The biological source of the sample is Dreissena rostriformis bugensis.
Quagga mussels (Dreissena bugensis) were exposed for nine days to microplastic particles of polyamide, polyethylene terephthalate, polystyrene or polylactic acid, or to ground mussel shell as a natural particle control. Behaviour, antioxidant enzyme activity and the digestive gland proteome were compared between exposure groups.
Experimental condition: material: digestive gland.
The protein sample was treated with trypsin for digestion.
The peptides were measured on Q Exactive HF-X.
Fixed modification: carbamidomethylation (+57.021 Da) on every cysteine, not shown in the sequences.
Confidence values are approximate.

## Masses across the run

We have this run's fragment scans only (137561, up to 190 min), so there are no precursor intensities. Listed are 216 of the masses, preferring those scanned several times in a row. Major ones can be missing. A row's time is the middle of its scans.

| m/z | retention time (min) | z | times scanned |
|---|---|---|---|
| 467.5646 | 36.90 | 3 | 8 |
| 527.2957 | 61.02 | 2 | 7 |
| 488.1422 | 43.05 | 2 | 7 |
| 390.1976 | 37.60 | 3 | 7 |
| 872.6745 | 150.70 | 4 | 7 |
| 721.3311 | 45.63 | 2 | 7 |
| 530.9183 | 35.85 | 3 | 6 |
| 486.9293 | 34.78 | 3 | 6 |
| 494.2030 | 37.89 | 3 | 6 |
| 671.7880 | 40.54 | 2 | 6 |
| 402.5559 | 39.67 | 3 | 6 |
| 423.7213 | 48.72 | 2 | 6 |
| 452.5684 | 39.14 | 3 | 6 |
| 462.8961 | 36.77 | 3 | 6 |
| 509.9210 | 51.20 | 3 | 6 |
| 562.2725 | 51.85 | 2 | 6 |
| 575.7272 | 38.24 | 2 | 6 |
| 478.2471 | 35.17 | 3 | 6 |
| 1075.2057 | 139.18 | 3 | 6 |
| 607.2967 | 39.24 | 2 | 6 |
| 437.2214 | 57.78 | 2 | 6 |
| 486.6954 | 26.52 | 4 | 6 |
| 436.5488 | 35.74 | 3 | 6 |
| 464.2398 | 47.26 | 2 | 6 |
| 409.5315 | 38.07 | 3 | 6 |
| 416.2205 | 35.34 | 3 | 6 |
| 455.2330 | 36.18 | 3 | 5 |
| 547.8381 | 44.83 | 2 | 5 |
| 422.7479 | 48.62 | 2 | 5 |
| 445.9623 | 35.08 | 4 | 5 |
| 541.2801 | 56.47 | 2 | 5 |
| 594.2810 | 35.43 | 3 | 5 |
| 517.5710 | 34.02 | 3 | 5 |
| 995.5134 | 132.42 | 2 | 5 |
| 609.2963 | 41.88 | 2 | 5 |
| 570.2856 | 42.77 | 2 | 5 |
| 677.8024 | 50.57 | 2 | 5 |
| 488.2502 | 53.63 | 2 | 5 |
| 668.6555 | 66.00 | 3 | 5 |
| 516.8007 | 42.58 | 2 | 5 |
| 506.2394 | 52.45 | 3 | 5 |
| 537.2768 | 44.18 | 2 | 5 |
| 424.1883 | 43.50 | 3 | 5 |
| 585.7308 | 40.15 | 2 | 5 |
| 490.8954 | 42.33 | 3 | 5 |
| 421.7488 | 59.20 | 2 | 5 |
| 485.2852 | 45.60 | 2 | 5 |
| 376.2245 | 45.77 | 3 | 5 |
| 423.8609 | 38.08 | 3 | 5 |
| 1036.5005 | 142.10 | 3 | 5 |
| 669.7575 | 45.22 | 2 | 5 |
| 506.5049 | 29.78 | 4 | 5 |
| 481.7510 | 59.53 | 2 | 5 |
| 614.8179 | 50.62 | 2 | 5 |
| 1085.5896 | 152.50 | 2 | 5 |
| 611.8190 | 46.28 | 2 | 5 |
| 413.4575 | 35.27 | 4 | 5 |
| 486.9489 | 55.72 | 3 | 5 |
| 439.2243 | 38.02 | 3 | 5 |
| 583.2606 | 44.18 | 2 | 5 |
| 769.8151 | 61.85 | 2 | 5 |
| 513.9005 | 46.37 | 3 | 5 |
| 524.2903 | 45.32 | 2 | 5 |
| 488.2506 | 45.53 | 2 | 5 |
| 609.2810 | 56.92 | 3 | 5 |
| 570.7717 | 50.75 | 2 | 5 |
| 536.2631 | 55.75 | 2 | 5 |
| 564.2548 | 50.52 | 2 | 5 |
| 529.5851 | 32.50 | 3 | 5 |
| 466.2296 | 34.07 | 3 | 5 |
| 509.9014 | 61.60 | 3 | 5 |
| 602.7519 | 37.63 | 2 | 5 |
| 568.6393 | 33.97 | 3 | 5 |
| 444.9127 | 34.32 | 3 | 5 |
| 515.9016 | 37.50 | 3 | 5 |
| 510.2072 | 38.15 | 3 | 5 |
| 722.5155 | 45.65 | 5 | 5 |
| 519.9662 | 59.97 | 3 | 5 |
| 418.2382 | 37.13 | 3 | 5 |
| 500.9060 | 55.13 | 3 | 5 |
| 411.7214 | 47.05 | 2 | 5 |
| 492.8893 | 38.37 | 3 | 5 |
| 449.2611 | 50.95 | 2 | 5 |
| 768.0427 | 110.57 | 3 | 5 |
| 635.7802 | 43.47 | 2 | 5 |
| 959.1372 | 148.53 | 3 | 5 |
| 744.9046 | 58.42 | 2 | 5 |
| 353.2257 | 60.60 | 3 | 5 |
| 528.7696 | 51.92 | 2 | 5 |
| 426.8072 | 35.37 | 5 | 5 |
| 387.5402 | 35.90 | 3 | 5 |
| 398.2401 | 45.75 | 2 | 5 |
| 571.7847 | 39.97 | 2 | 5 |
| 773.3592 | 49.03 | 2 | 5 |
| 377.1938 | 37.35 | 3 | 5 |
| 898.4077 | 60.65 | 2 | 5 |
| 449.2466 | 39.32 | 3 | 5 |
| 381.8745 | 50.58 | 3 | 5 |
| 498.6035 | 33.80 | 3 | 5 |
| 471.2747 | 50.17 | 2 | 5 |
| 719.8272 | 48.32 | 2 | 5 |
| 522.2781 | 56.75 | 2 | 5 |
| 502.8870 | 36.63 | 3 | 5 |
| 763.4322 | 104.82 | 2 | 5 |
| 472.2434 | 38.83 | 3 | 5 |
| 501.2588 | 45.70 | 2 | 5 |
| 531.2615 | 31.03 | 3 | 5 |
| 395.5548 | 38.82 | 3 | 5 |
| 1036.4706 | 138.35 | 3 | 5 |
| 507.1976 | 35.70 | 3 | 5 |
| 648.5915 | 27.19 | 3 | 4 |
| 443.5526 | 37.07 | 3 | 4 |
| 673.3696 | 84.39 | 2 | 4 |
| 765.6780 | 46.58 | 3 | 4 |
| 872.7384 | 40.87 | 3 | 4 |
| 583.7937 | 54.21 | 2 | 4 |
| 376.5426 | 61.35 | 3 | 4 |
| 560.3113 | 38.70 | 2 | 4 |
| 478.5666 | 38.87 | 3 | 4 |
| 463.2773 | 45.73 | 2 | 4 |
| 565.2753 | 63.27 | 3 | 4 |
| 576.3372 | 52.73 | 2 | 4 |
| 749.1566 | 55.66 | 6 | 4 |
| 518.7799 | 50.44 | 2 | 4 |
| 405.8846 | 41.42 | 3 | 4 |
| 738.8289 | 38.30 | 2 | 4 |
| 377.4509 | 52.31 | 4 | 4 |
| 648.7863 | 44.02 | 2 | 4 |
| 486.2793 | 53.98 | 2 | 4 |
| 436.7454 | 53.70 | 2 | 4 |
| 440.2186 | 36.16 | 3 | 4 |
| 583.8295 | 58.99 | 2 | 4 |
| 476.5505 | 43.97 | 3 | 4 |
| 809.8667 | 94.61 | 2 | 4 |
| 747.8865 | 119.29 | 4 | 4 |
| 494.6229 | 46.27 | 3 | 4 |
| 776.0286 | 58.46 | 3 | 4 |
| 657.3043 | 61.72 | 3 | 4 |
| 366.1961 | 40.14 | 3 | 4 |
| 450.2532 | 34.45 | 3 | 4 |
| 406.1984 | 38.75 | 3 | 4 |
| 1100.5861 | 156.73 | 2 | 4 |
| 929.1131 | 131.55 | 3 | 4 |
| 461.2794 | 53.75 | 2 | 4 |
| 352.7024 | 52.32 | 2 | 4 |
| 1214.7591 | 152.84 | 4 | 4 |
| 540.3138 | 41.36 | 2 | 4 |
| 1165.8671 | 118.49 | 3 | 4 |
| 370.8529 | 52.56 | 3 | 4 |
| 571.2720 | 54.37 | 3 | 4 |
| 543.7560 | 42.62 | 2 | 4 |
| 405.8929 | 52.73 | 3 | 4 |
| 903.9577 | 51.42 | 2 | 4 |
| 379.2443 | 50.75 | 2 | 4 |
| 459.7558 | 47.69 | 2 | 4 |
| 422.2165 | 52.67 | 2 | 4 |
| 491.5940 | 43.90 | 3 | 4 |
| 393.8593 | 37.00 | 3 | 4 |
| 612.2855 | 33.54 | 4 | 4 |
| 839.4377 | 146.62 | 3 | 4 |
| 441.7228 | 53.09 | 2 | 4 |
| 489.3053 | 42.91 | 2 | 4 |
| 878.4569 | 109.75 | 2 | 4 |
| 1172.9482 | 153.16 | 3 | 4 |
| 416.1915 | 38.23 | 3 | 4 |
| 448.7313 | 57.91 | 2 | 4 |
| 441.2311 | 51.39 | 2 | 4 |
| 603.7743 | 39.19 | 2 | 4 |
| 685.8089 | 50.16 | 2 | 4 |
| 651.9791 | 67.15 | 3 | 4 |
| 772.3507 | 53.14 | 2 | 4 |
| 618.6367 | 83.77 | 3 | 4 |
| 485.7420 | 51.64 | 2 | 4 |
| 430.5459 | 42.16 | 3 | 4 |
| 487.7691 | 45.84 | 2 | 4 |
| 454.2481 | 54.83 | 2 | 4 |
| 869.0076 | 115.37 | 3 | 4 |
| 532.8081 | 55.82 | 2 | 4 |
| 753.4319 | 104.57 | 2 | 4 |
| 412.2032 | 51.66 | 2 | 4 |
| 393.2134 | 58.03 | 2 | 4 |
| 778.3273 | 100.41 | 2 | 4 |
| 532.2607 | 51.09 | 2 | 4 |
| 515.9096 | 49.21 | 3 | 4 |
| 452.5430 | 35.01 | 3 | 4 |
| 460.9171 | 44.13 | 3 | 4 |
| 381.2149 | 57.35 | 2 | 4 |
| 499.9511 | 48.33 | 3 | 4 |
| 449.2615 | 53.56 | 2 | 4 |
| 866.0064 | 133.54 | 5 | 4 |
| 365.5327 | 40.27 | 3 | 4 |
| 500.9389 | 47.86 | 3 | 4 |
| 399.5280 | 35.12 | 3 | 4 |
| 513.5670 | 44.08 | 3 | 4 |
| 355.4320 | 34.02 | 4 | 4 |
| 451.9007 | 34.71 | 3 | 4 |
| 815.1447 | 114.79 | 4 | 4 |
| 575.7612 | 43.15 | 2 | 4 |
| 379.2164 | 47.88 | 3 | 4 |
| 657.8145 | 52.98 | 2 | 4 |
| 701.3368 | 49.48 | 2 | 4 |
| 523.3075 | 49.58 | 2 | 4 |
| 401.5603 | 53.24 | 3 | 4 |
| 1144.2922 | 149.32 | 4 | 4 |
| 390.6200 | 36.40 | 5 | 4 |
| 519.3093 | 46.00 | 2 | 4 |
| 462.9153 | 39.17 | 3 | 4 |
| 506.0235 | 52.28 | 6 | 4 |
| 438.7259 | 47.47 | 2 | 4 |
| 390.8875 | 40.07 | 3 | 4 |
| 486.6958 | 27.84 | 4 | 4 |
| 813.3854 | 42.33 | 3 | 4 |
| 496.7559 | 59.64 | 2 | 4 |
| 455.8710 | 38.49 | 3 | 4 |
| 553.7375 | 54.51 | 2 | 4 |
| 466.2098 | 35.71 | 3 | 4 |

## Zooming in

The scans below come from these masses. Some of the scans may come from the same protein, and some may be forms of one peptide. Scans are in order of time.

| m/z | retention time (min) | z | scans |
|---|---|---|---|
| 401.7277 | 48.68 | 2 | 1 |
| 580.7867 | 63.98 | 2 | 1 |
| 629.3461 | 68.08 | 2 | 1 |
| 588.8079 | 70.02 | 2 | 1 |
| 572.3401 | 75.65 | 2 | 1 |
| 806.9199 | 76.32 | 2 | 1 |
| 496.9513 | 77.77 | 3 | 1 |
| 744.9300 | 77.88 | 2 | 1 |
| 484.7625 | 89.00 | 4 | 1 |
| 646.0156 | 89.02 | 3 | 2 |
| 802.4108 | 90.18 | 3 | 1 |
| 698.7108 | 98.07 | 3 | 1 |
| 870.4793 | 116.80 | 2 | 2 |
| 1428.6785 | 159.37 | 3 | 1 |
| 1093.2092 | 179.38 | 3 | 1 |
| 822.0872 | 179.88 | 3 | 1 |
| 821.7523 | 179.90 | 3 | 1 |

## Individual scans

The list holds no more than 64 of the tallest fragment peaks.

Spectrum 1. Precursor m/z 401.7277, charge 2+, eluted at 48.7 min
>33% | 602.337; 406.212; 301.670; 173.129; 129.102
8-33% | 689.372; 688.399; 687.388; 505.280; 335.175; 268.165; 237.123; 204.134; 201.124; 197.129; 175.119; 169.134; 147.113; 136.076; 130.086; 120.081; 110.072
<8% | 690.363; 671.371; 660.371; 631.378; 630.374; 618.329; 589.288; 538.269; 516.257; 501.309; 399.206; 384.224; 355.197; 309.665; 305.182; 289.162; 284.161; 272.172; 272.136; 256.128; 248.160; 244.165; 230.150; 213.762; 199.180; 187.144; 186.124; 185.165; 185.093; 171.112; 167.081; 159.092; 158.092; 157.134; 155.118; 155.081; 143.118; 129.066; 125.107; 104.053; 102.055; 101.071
Ions assigned:
M immonium	104.053
y_1-H2O	129.102
y_1-NH3	130.086
internal-VA-CO	143.118
y_1	147.113
internal-SP-H2O	167.081
internal-PV-CO	169.134
internal-VA	171.112
a_2	173.129
internal-SP	185.093
y_2-H2O	186.124
internal-PV	197.129
b_2	201.124
y_2	204.134
internal-PVA	268.165
internal-SPV	284.161
y_6^2+	301.670
y_3	335.175
internal-SPVA	355.197
internal-PVAM	399.206
y_4	406.212
y_5	505.280
y_6	602.337
y_7	689.372
Best candidate: LSPVAMGK
Confidence: very high, 99%
Next best: none
Protein: B box-type domain-containing protein (DPMN_063208, A0A9D4CA30, Dreissena polymorpha)

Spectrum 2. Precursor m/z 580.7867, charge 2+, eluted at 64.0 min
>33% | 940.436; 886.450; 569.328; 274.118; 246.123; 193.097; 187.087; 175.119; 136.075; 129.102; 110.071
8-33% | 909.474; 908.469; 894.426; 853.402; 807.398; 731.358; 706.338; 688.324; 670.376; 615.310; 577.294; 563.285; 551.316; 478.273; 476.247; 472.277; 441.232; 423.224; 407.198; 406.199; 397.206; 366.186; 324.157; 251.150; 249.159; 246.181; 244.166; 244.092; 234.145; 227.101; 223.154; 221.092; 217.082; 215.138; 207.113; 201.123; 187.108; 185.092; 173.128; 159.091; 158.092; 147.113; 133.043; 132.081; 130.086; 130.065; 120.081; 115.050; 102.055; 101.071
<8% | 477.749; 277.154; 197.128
Ions assigned:
E immonium	102.055
y_1-H2O	129.102
y_1-NH3	130.086
y_1	147.113
W immonium	159.091
a_2	246.123
y_2	246.181
b_2	274.118
internal-PPE	324.157
internal-PPEV	423.224
y_4	472.277
y_5-H2O	551.316
y_5	569.328
y_6	670.376
y_8	886.450
Best candidate: SWSETPPEVK picked at isotope +1
Confidence: very high, 99%
Next best: none
Protein: Uncharacterized protein (DPMN_035587, A0A9D4RKQ5, Dreissena polymorpha)

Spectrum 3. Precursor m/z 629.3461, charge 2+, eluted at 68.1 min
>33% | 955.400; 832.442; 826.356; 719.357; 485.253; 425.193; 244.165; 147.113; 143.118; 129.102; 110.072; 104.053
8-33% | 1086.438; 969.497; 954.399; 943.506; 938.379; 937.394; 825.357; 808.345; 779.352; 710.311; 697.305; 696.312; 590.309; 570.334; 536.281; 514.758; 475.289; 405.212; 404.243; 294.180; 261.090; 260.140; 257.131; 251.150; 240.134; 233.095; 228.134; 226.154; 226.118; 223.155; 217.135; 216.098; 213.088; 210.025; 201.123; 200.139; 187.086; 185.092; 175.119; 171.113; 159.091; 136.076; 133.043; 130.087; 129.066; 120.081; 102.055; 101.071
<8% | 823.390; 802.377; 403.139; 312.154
Ions assigned:
E immonium	102.055
y_1-H2O	129.102
y_1-NH3	130.087
y_1	147.113
W immonium	159.091
y_2-H2O	226.154
y_2	244.165
b_7	802.377
y_9	943.506
Best candidate: KWEATADVLPK
Confidence: high, 90%
Next best: none
Protein: B box-type domain-containing protein (DPMN_063208, A0A9D4CA30, Dreissena polymorpha)

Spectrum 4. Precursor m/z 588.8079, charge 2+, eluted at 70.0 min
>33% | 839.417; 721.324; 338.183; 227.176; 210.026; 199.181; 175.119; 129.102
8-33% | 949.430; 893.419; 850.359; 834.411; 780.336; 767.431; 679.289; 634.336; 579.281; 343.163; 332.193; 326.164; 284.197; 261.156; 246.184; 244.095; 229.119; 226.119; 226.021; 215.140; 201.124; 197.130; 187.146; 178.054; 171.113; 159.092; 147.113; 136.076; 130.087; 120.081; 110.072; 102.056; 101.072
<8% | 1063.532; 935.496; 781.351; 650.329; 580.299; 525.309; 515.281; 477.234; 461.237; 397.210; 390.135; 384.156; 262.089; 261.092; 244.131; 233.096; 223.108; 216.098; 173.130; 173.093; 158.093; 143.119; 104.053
Ions assigned:
y_1-H2O	129.102
y_1-NH3	130.087
a_2	143.119
y_1	147.113
b_2	171.113
y_2-NH3	244.131
y_2	261.156
b_3	284.197
y_4	477.234
p-NH3^2+	580.299
y_6	679.289
y_7	780.336
y_8	893.419
y_10	1063.532
Best candidate: LGLLTSDTDNK
Confidence: very high, 99%
Next best: none
Protein: B box-type domain-containing protein (DPMN_063208, A0A9D4CA30, Dreissena polymorpha)

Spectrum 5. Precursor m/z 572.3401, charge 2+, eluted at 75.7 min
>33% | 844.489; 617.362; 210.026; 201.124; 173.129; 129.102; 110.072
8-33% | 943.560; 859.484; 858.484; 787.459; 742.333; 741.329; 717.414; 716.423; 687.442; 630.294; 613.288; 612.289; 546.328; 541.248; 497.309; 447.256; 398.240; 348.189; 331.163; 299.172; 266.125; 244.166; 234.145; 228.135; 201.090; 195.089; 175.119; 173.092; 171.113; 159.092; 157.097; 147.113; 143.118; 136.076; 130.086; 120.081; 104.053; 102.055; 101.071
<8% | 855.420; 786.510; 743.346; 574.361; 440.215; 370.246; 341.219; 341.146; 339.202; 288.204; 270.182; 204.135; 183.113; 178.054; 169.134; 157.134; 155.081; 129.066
Ions assigned:
internal-GA-CO	101.071
internal-GA	129.066
y_1-H2O	129.102
y_1-NH3	130.086
internal-AV-CO	143.118
y_1	147.113
internal-VG	157.097
internal-AV	171.113
a_2	173.129
b_2-H2O	183.113
b_2	201.124
internal-VGA	228.135
y_2	234.145
internal-LVG	270.182
internal-GAVA	299.172
y_3-NH3	331.163
b_4-H2O	339.202
internal-LVGA	341.219
y_3	348.189
y_4	447.256
y_5	546.328
y_6	617.362
y_7	716.423
y_8	787.459
y_9	844.489
y_10	943.560
Best candidate: SLVGAVAVVNSK
Confidence: very high, 99%
Next best: none
Protein: B box-type domain-containing protein (DPMN_063208, A0A9D4CA30, Dreissena polymorpha)

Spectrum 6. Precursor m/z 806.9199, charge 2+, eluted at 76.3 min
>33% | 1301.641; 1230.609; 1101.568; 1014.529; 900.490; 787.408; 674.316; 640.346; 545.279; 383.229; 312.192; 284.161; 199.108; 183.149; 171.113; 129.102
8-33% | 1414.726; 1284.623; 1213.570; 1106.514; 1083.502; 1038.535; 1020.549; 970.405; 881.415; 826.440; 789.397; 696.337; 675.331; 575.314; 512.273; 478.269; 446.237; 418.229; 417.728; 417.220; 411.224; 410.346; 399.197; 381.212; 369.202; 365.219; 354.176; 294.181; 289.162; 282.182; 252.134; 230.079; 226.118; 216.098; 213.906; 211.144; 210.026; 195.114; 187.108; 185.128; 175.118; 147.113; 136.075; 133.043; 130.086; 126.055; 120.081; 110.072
Ions assigned:
a_2	171.113
y_1	175.118
internal-PI-CO	183.149
internal-IA	185.128
b_2	199.108
internal-PI	211.144
internal-PIA	282.182
y_2	289.162
b_3-H2O	294.181
b_3	312.192
b_4-H2O	365.219
b_4	383.229
internal-PIAE	411.224
y_3	417.220
b_5	512.273
y_4	545.279
y_5	674.316
y_6	787.408
b_8	826.440
y_7	900.490
y_8	1014.529
y_9	1101.568
y_10-NH3	1213.570
y_10	1230.609
y_11-NH3	1284.623
y_11	1301.641
y_12	1414.726
Best candidate: TPIAESNLLEQQNR
Confidence: very high, 99%
Next best: none
Protein: Uncharacterized protein (DPMN_035587, A0A9D4RKQ5, Dreissena polymorpha)

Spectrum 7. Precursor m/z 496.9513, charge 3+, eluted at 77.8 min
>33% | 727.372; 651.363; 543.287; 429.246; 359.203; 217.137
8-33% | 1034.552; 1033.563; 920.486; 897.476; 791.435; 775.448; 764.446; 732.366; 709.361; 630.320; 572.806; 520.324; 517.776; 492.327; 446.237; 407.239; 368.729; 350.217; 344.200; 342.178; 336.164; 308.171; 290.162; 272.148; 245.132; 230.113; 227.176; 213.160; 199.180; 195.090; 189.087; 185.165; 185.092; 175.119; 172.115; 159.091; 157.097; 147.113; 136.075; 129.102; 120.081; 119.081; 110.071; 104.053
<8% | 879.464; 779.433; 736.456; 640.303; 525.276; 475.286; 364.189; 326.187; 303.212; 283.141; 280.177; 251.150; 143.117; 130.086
Ions assigned:
F immonium	120.081
y_1-H2O	129.102
y_1-NH3	130.086
y_1	147.113
a_2	199.180
b_2	227.176
y_4	429.246
y_10-NH3^2+	572.806
y_7	791.435
y_8	920.486
y_9	1033.563
Best candidate: LLTQLESFKPGQK
Confidence: high, 90%
Next best: none
Protein: B box-type domain-containing protein (DPMN_063208, A0A9D4CA30, Dreissena polymorpha)

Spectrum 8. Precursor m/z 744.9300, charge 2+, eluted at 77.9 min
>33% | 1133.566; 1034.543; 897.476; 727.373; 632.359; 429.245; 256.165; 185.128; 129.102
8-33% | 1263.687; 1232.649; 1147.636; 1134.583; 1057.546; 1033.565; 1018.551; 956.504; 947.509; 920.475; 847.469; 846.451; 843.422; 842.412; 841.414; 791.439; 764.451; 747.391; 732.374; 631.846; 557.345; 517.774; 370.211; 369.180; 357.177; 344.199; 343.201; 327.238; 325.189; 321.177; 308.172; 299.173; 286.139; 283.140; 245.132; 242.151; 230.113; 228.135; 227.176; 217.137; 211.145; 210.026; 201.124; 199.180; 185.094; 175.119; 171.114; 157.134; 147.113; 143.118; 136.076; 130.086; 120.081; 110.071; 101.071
Same neutral mass as scan 7, in a different charge state and at about the same time. Recurring here: scan 7's b_2, y_1, y_4, y_7, y_8 and y_9.
Ions assigned:
Q immonium	101.071
F immonium	120.081
y_1-H2O	129.102
y_1-NH3	130.086
y_1	147.113
a_2	199.180
b_2	227.176
y_6-NH3^2+	344.199
y_4	429.245
y_5	557.345
y_11^2+	631.846
y_7	791.439
y_8	920.475
y_9	1033.565
Best candidate: LLTQLESFKPGQK
Confidence: high, 90%
Next best: none
Protein: B box-type domain-containing protein (DPMN_063208, A0A9D4CA30, Dreissena polymorpha)

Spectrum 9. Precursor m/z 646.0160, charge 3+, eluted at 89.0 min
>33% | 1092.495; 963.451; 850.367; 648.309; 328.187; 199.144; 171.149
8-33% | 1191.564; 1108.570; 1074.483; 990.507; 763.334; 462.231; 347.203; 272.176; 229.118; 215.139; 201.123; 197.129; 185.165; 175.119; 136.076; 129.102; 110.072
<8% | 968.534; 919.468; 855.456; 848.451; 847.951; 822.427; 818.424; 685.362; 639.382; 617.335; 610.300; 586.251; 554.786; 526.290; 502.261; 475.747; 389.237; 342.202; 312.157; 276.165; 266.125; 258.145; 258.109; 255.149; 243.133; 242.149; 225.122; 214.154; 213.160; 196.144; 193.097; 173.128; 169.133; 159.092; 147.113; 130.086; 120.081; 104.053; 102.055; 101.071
Ions assigned:
a_1	101.071
E immonium	102.055
H immonium	110.072
y_1-H2O	129.102
y_1-NH3	130.086
Y immonium	136.076
y_1	147.113
a_2	214.154
b_2-NH3	225.122
b_2	242.149
y_2-H2O	258.145
y_3	389.237
b_4	462.231
b_8-H2O^2+	475.747
y_4	526.290
y_10^2+	617.335
y_5	639.382
b_6-H2O	685.362
b_7-H2O	822.427
y_14^2+	847.951
y_14^2+ M+1	848.451
y_7	855.456
y_8	968.534
Best candidate: QLGYLQHQLTDLHLEK
Confidence: high, 90%
Next best: none
Protein: B box-type domain-containing protein (DPMN_063208, A0A9D4CA30, Dreissena polymorpha)

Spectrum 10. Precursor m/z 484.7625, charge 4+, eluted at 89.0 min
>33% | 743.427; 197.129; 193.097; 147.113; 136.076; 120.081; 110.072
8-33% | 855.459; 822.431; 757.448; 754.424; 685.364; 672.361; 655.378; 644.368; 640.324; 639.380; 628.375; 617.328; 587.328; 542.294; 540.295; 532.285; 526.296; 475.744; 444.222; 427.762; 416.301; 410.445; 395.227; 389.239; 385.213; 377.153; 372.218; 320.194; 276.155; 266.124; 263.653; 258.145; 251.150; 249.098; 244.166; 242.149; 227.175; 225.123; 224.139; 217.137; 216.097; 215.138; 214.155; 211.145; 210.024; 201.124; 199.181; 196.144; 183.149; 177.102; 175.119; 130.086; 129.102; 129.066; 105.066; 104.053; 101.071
Same neutral mass as scan 9, in a different charge state and at about the same time. The peaks in common include scan 9's b_2, y_1, y_3, y_4, y_5, y_7 and y_10^2+.
Ions assigned:
a_1	101.071
H immonium	110.072
y_1-H2O	129.102
y_1-NH3	130.086
Y immonium	136.076
y_1	147.113
internal-LT-H2O	197.129
a_2	214.155
internal-LT	215.138
b_2-H2O	224.139
b_2-NH3	225.123
b_2	242.149
internal-LH	251.150
y_2-H2O	258.145
y_4^2+	263.653
internal-QH	266.124
y_2	276.155
y_5^2+	320.194
y_3	389.239
b_4-H2O	444.222
b_8-H2O^2+	475.744
y_4	526.296
b_9-H2O^2+	532.285
y_9-NH3^2+	540.295
y_10^2+	617.328
y_5	639.380
b_11-H2O^2+	640.324
y_11-H2O^2+	672.361
b_6-H2O	685.364
b_7-H2O	822.431
y_7	855.459
Best candidate: QLGYLQHQLTDLHLEK
Confidence: very high, 99%
Next best: none
Protein: B box-type domain-containing protein (DPMN_063208, A0A9D4CA30, Dreissena polymorpha)

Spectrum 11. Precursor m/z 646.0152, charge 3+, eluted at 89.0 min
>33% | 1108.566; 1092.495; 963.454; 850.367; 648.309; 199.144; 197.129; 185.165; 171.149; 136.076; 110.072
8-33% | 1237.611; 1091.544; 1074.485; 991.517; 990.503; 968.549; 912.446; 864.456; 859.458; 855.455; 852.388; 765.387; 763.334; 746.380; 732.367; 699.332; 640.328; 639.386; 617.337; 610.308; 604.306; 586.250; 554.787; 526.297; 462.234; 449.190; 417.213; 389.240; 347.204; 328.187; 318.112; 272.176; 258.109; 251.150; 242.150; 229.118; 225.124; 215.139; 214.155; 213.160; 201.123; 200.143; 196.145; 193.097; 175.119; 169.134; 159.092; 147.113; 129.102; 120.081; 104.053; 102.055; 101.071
Same precursor as scan 9 and at about the same time. The peaks in common include that scan's b_4, y_1, y_3, y_4, y_5, y_7, y_8 and y_10^2+.
Ions assigned:
a_1	101.071
E immonium	102.055
H immonium	110.072
y_1-H2O	129.102
Y immonium	136.076
y_1	147.113
a_2	214.155
b_2-NH3	225.124
b_2	242.150
y_3	389.240
b_4	462.234
y_4	526.297
y_10^2+	617.337
y_5	639.386
p-NH3^3+	640.328
b_13-H2O^2+	765.387
y_7	855.455
y_8	968.549
Best candidate: QLGYLQHQLTDLHLEK
Confidence: very high, 99%
Next best: none
Protein: B box-type domain-containing protein (DPMN_063208, A0A9D4CA30, Dreissena polymorpha)

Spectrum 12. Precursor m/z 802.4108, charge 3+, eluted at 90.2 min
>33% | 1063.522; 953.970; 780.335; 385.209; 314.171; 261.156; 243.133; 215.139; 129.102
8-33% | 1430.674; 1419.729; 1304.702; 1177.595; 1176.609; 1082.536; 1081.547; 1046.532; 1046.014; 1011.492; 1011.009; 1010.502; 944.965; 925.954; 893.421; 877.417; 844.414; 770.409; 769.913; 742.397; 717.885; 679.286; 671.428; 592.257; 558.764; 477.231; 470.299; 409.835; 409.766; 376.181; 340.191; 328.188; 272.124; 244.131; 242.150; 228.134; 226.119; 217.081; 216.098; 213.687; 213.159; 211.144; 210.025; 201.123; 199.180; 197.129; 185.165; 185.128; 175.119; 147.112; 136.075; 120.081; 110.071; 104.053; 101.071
Ions assigned:
Q immonium	101.071
y_1-H2O	129.102
y_1	147.112
internal-AL	185.128
a_2	215.139
internal-NT	216.098
internal-DT	217.081
internal-ALG	242.150
b_2	243.133
y_2-NH3	244.131
y_2	261.156
internal-EAA	272.124
b_3	314.171
y_3	376.181
b_4	385.209
y_4	477.231
y_5	592.257
y_6	679.286
b_8	770.409
y_7	780.335
y_8	893.421
y_18-H2O^2+	944.965
y_18^2+	953.970
y_19^2+	1010.502
y_19^2+ M+1	1011.009
y_10	1063.522
y_21^2+	1081.547
y_11	1176.609
y_12	1304.702
y_13	1419.729
Best candidate: LEAALGNTSQDKLGLLTSDTDNK picked at isotope +1
Confidence: very high, 99%
Next best: none
Protein: B box-type domain-containing protein (DPMN_063208, A0A9D4CA30, Dreissena polymorpha)

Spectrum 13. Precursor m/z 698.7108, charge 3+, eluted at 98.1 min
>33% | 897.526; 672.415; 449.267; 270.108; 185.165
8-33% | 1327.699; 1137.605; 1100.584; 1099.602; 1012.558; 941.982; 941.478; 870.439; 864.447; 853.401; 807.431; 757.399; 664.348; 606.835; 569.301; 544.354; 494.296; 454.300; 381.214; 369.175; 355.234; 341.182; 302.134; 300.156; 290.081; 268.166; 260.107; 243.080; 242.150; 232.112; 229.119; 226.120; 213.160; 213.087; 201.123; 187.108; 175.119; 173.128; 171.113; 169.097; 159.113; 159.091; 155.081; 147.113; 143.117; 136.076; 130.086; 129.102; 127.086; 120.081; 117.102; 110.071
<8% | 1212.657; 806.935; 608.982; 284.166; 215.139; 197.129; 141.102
Ions assigned:
y_1	175.119
a_2	185.165
b_2	213.160
internal-GAL	242.150
internal-LGP	268.166
internal-GPD	270.108
internal-DVS	302.134
internal-GPDV	369.175
y_8^2+	449.267
y_4	544.354
y_11^2+	606.835
y_17^3+	608.982
y_12^2+	664.348
y_6	672.415
y_14^2+	757.399
y_15^2+	806.935
y_15^2+ M+1	807.431
y_16^2+	864.447
y_8	897.526
y_18^2+	941.478
y_18^2+ M+1	941.982
y_9	1012.558
y_10	1099.602
y_11	1212.657
y_12	1327.699
Best candidate: VLGPDVSVDLSDPQGALQKR
Confidence: very high, 99%
Next best: none
Protein: B box-type domain-containing protein (DPMN_063208, A0A9D4CA30, Dreissena polymorpha)

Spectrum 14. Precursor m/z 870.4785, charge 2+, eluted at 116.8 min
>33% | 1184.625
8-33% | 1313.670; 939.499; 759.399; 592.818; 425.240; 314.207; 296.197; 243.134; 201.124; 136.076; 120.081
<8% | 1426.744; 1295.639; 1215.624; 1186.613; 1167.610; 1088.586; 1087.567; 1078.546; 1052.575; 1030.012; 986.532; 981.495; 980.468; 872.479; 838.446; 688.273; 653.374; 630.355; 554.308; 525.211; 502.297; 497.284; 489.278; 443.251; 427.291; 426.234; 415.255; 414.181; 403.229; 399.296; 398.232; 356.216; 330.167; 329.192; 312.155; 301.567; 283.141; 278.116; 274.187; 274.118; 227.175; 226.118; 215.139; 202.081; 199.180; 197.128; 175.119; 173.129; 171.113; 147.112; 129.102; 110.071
Ions assigned:
a_2	173.129
y_1	175.119
internal-LL-CO	199.180
b_2	201.124
internal-LE-CO	215.139
internal-LL	227.175
internal-LE	243.134
y_2	274.187
b_3-H2O	296.197
b_3	314.207
internal-LLE	356.216
a_4	399.296
y_3	403.229
internal-PTNI	426.234
b_4	427.291
internal-SLLE	443.251
y_4	502.297
y_10^2+	592.818
y_5	630.355
y_6	759.399
y_7	872.479
y_8	986.532
y_9	1087.567
y_10	1184.625
y_11	1313.670
y_12	1426.744
Best candidate: LSLLEPTNIEQVEVR
Confidence: very high, 99%
Next best: none
Protein: B box-type domain-containing protein (DPMN_063208, A0A9D4CA30, Dreissena polymorpha)

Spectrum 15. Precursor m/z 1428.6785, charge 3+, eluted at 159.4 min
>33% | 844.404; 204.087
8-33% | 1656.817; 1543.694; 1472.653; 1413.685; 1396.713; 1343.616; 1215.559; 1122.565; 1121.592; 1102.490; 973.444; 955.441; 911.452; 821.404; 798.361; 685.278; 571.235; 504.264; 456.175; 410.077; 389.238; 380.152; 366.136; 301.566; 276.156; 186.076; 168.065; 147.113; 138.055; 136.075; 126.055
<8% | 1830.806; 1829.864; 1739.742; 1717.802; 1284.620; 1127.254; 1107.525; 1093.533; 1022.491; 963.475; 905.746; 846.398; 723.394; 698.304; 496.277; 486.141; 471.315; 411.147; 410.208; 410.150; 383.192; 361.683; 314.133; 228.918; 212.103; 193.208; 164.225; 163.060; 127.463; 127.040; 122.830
Ions assigned:
Y immonium	136.075
y_1	147.113
y_2	276.156
internal-PES	314.133
internal-PGID	383.192
y_3	389.238
internal-PNED	456.175
b_5	496.277
y_4	504.264
internal-PESEQ	571.235
internal-PESEQN	685.278
b_7	723.394
y_7	844.404
y_8-H2O	955.441
y_8	973.444
y_9	1102.490
b_11	1121.592
b_13	1413.685
b_17	1829.864
Best candidate: LPGIDLNSPDVYETSDLPESEQNIPTVEQEEPNEDIEK picked at isotope +1
Confidence: moderate, 75%
Next best: LPGIDLNSPDVYETSDLPESEQN(deam)IPTVEQEEPNEDIEK - very low, 10%; another sequence or form - very low, 15%
The extra dalton could be deamidation or an isotope peak.
Protein: B box-type domain-containing protein (DPMN_063208, A0A9D4CA30, Dreissena polymorpha)

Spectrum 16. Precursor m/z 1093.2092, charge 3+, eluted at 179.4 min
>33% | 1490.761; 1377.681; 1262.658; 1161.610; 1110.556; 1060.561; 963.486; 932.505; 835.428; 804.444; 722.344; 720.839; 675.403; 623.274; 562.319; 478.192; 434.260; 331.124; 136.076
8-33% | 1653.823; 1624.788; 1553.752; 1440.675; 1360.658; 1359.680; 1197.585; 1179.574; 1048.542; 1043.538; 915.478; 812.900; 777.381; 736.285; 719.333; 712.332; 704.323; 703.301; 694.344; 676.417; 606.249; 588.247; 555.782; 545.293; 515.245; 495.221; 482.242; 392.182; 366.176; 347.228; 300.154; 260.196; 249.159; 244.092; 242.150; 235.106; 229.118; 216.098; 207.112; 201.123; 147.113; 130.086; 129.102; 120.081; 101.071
Ions assigned:
Q immonium	101.071
F immonium	120.081
y_1-H2O	129.102
y_1-NH3	130.086
Y immonium	136.076
y_1	147.113
a_2	201.123
internal-FS-CO	207.112
internal-SQ	216.098
b_2	229.118
internal-FS	235.106
internal-LQ	242.150
internal-QD	244.092
y_2	260.196
internal-DLA	300.154
internal-SQD	331.124
y_3	347.228
b_3	366.176
internal-YLD	392.182
y_4	434.260
internal-FSQD	478.192
b_4	495.221
y_5-NH3	545.293
b_9^2+	555.782
y_5	562.319
b_5-NH3	606.249
b_5	623.274
y_6	675.403
b_12-NH3^2+	712.332
b_12^2+	720.839
b_6	722.344
b_13^2+	777.381
y_7	804.444
b_14^2+	812.900
b_7	835.428
y_8-NH3	915.478
y_8	932.505
b_8	963.486
y_9-NH3	1043.538
y_9	1060.561
b_9	1110.556
y_10	1161.610
b_10-H2O	1179.574
b_10	1197.585
y_11	1262.658
y_12-H2O	1359.680
y_12-NH3	1360.658
y_12	1377.681
b_12	1440.675
y_13	1490.761
b_13	1553.752
b_14	1624.788
y_14	1653.823
Best candidate: DLHEQVLQFSQDLAYLDTTQQEIQSSLK
Confidence: very high, 99%
Next best: none
Protein: B box-type domain-containing protein (DPMN_063208, A0A9D4CA30, Dreissena polymorpha)

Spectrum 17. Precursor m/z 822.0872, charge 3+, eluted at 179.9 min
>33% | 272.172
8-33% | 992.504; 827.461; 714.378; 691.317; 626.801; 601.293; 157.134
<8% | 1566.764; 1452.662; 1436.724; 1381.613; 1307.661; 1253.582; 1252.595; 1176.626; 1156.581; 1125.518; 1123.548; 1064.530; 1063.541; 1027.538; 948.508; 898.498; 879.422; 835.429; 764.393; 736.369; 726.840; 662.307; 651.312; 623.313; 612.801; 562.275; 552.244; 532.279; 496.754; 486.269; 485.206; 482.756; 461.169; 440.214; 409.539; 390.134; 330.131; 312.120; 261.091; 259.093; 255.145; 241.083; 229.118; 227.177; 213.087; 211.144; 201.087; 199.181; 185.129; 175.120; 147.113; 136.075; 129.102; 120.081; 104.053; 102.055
Ions assigned:
E immonium	102.055
M immonium	104.053
a_2	157.134
y_1	175.120
b_2	185.129
internal-II-CO	199.181
internal-EA	201.087
internal-IP	211.144
internal-PD	213.087
internal-II	227.177
internal-ID	229.118
internal-EE-H2O	241.083
y_2-NH3	255.145
internal-EE	259.093
internal-ME	261.091
y_2	272.172
internal-EEA-H2O	312.120
internal-EEA	330.131
internal-MEE	390.134
internal-MEEA	461.169
y_4	486.269
b_10^2+	532.279
internal-PDTTH	552.244
y_5	601.293
internal-PDTTHV	651.312
y_6	714.378
b_7	736.369
y_7	827.461
b_8	835.429
y_8	898.498
b_9	948.508
y_9	1027.538
b_10	1063.541
y_10	1156.581
b_11	1176.626
b_12	1307.661
b_13	1436.724
Best candidate: AIPDTTHVIDLMEEAIIDVDPR picked at isotope +1
Confidence: very high, 99%
Next best: none
Protein: Uncharacterized protein (DPMN_035587, A0A9D4RKQ5, Dreissena polymorpha)

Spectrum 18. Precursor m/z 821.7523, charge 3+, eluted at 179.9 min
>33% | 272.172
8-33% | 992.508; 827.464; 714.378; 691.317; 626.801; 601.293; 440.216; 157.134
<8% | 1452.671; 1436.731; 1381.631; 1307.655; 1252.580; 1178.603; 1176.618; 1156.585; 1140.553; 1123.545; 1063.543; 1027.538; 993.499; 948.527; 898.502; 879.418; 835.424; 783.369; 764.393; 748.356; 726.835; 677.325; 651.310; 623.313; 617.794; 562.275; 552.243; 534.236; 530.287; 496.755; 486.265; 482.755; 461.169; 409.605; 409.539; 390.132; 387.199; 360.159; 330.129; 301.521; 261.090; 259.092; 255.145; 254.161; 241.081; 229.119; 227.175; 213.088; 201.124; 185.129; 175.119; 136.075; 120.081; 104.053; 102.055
Ions assigned:
E immonium	102.055
M immonium	104.053
a_2	157.134
y_1	175.119
b_2	185.129
internal-ID-CO	201.124
internal-PD	213.088
internal-II	227.175
internal-ID	229.119
internal-EE-H2O	241.081
y_2-H2O	254.161
y_2-NH3	255.145
internal-EE	259.092
internal-ME	261.090
y_2	272.172
internal-EEA	330.129
internal-DLM	360.159
y_3	387.199
internal-MEE	390.132
internal-MEEA	461.169
y_4	486.265
internal-PDTTH	552.243
y_5	601.293
internal-PDTTHV	651.310
y_6	714.378
b_14^2+	783.369
y_7	827.464
b_8	835.424
y_8	898.502
b_9	948.527
y_9	1027.538
b_10	1063.543
y_10	1156.585
b_11	1176.618
b_12	1307.655
b_13	1436.731
Best candidate: AIPDTTHVIDLMEEAIIDVDPR
Confidence: very high, 99%
Next best: none
Protein: Uncharacterized protein (DPMN_035587, A0A9D4RKQ5, Dreissena polymorpha)

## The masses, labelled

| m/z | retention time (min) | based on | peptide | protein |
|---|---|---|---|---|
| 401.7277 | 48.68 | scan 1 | LSPVAMGK | B box-type domain-containing protein (A0A9D4CA30) |
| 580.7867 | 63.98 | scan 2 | SWSETPPEVK picked at isotope +1 | Uncharacterized protein (A0A9D4RKQ5) |
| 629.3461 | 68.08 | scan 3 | KWEATADVLPK | B box-type domain-containing protein (A0A9D4CA30) |
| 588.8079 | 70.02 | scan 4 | LGLLTSDTDNK | B box-type domain-containing protein (A0A9D4CA30) |
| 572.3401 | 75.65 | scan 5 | SLVGAVAVVNSK | B box-type domain-containing protein (A0A9D4CA30) |
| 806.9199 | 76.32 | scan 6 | TPIAESNLLEQQNR | Uncharacterized protein (A0A9D4RKQ5) |
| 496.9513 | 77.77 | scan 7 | LLTQLESFKPGQK | B box-type domain-containing protein (A0A9D4CA30) |
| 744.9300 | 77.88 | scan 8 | LLTQLESFKPGQK | B box-type domain-containing protein (A0A9D4CA30) |
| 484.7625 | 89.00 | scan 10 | QLGYLQHQLTDLHLEK | B box-type domain-containing protein (A0A9D4CA30) |
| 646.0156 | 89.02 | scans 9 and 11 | QLGYLQHQLTDLHLEK | B box-type domain-containing protein (A0A9D4CA30) |
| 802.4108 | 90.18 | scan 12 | LEAALGNTSQDKLGLLTSDTDNK picked at isotope +1 | B box-type domain-containing protein (A0A9D4CA30) |
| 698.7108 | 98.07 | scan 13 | VLGPDVSVDLSDPQGALQKR | B box-type domain-containing protein (A0A9D4CA30) |
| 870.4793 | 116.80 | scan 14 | LSLLEPTNIEQVEVR | B box-type domain-containing protein (A0A9D4CA30) |
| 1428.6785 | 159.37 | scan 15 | LPGIDLNSPDVYETSDLPESEQNIPTVEQEEPNEDIEK picked at isotope +1 (uncertain) | B box-type domain-containing protein (A0A9D4CA30) |
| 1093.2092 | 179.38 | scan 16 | DLHEQVLQFSQDLAYLDTTQQEIQSSLK | B box-type domain-containing protein (A0A9D4CA30) |
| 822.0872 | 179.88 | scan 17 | AIPDTTHVIDLMEEAIIDVDPR picked at isotope +1 | Uncharacterized protein (A0A9D4RKQ5) |
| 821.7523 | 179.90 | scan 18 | AIPDTTHVIDLMEEAIIDVDPR | Uncharacterized protein (A0A9D4RKQ5) |

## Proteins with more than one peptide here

- Scans 1, 3, 4, 5, 7, 8, 9, 10, 11, 12, 13, 14, 15 and 16: 11 peptides of B box-type domain-containing protein (DPMN_063208, A0A9D4CA30, Dreissena polymorpha). These scans cover residues 9-46, 135-191, 235-284, 320-330 and 340-367 of its 511 residues.
- Scans 2, 6, 17 and 18: 3 peptides of Uncharacterized protein (DPMN_035587, A0A9D4RKQ5, Dreissena polymorpha). These scans cover residues 34-47, 49-58 and 80-101 of its 158 residues.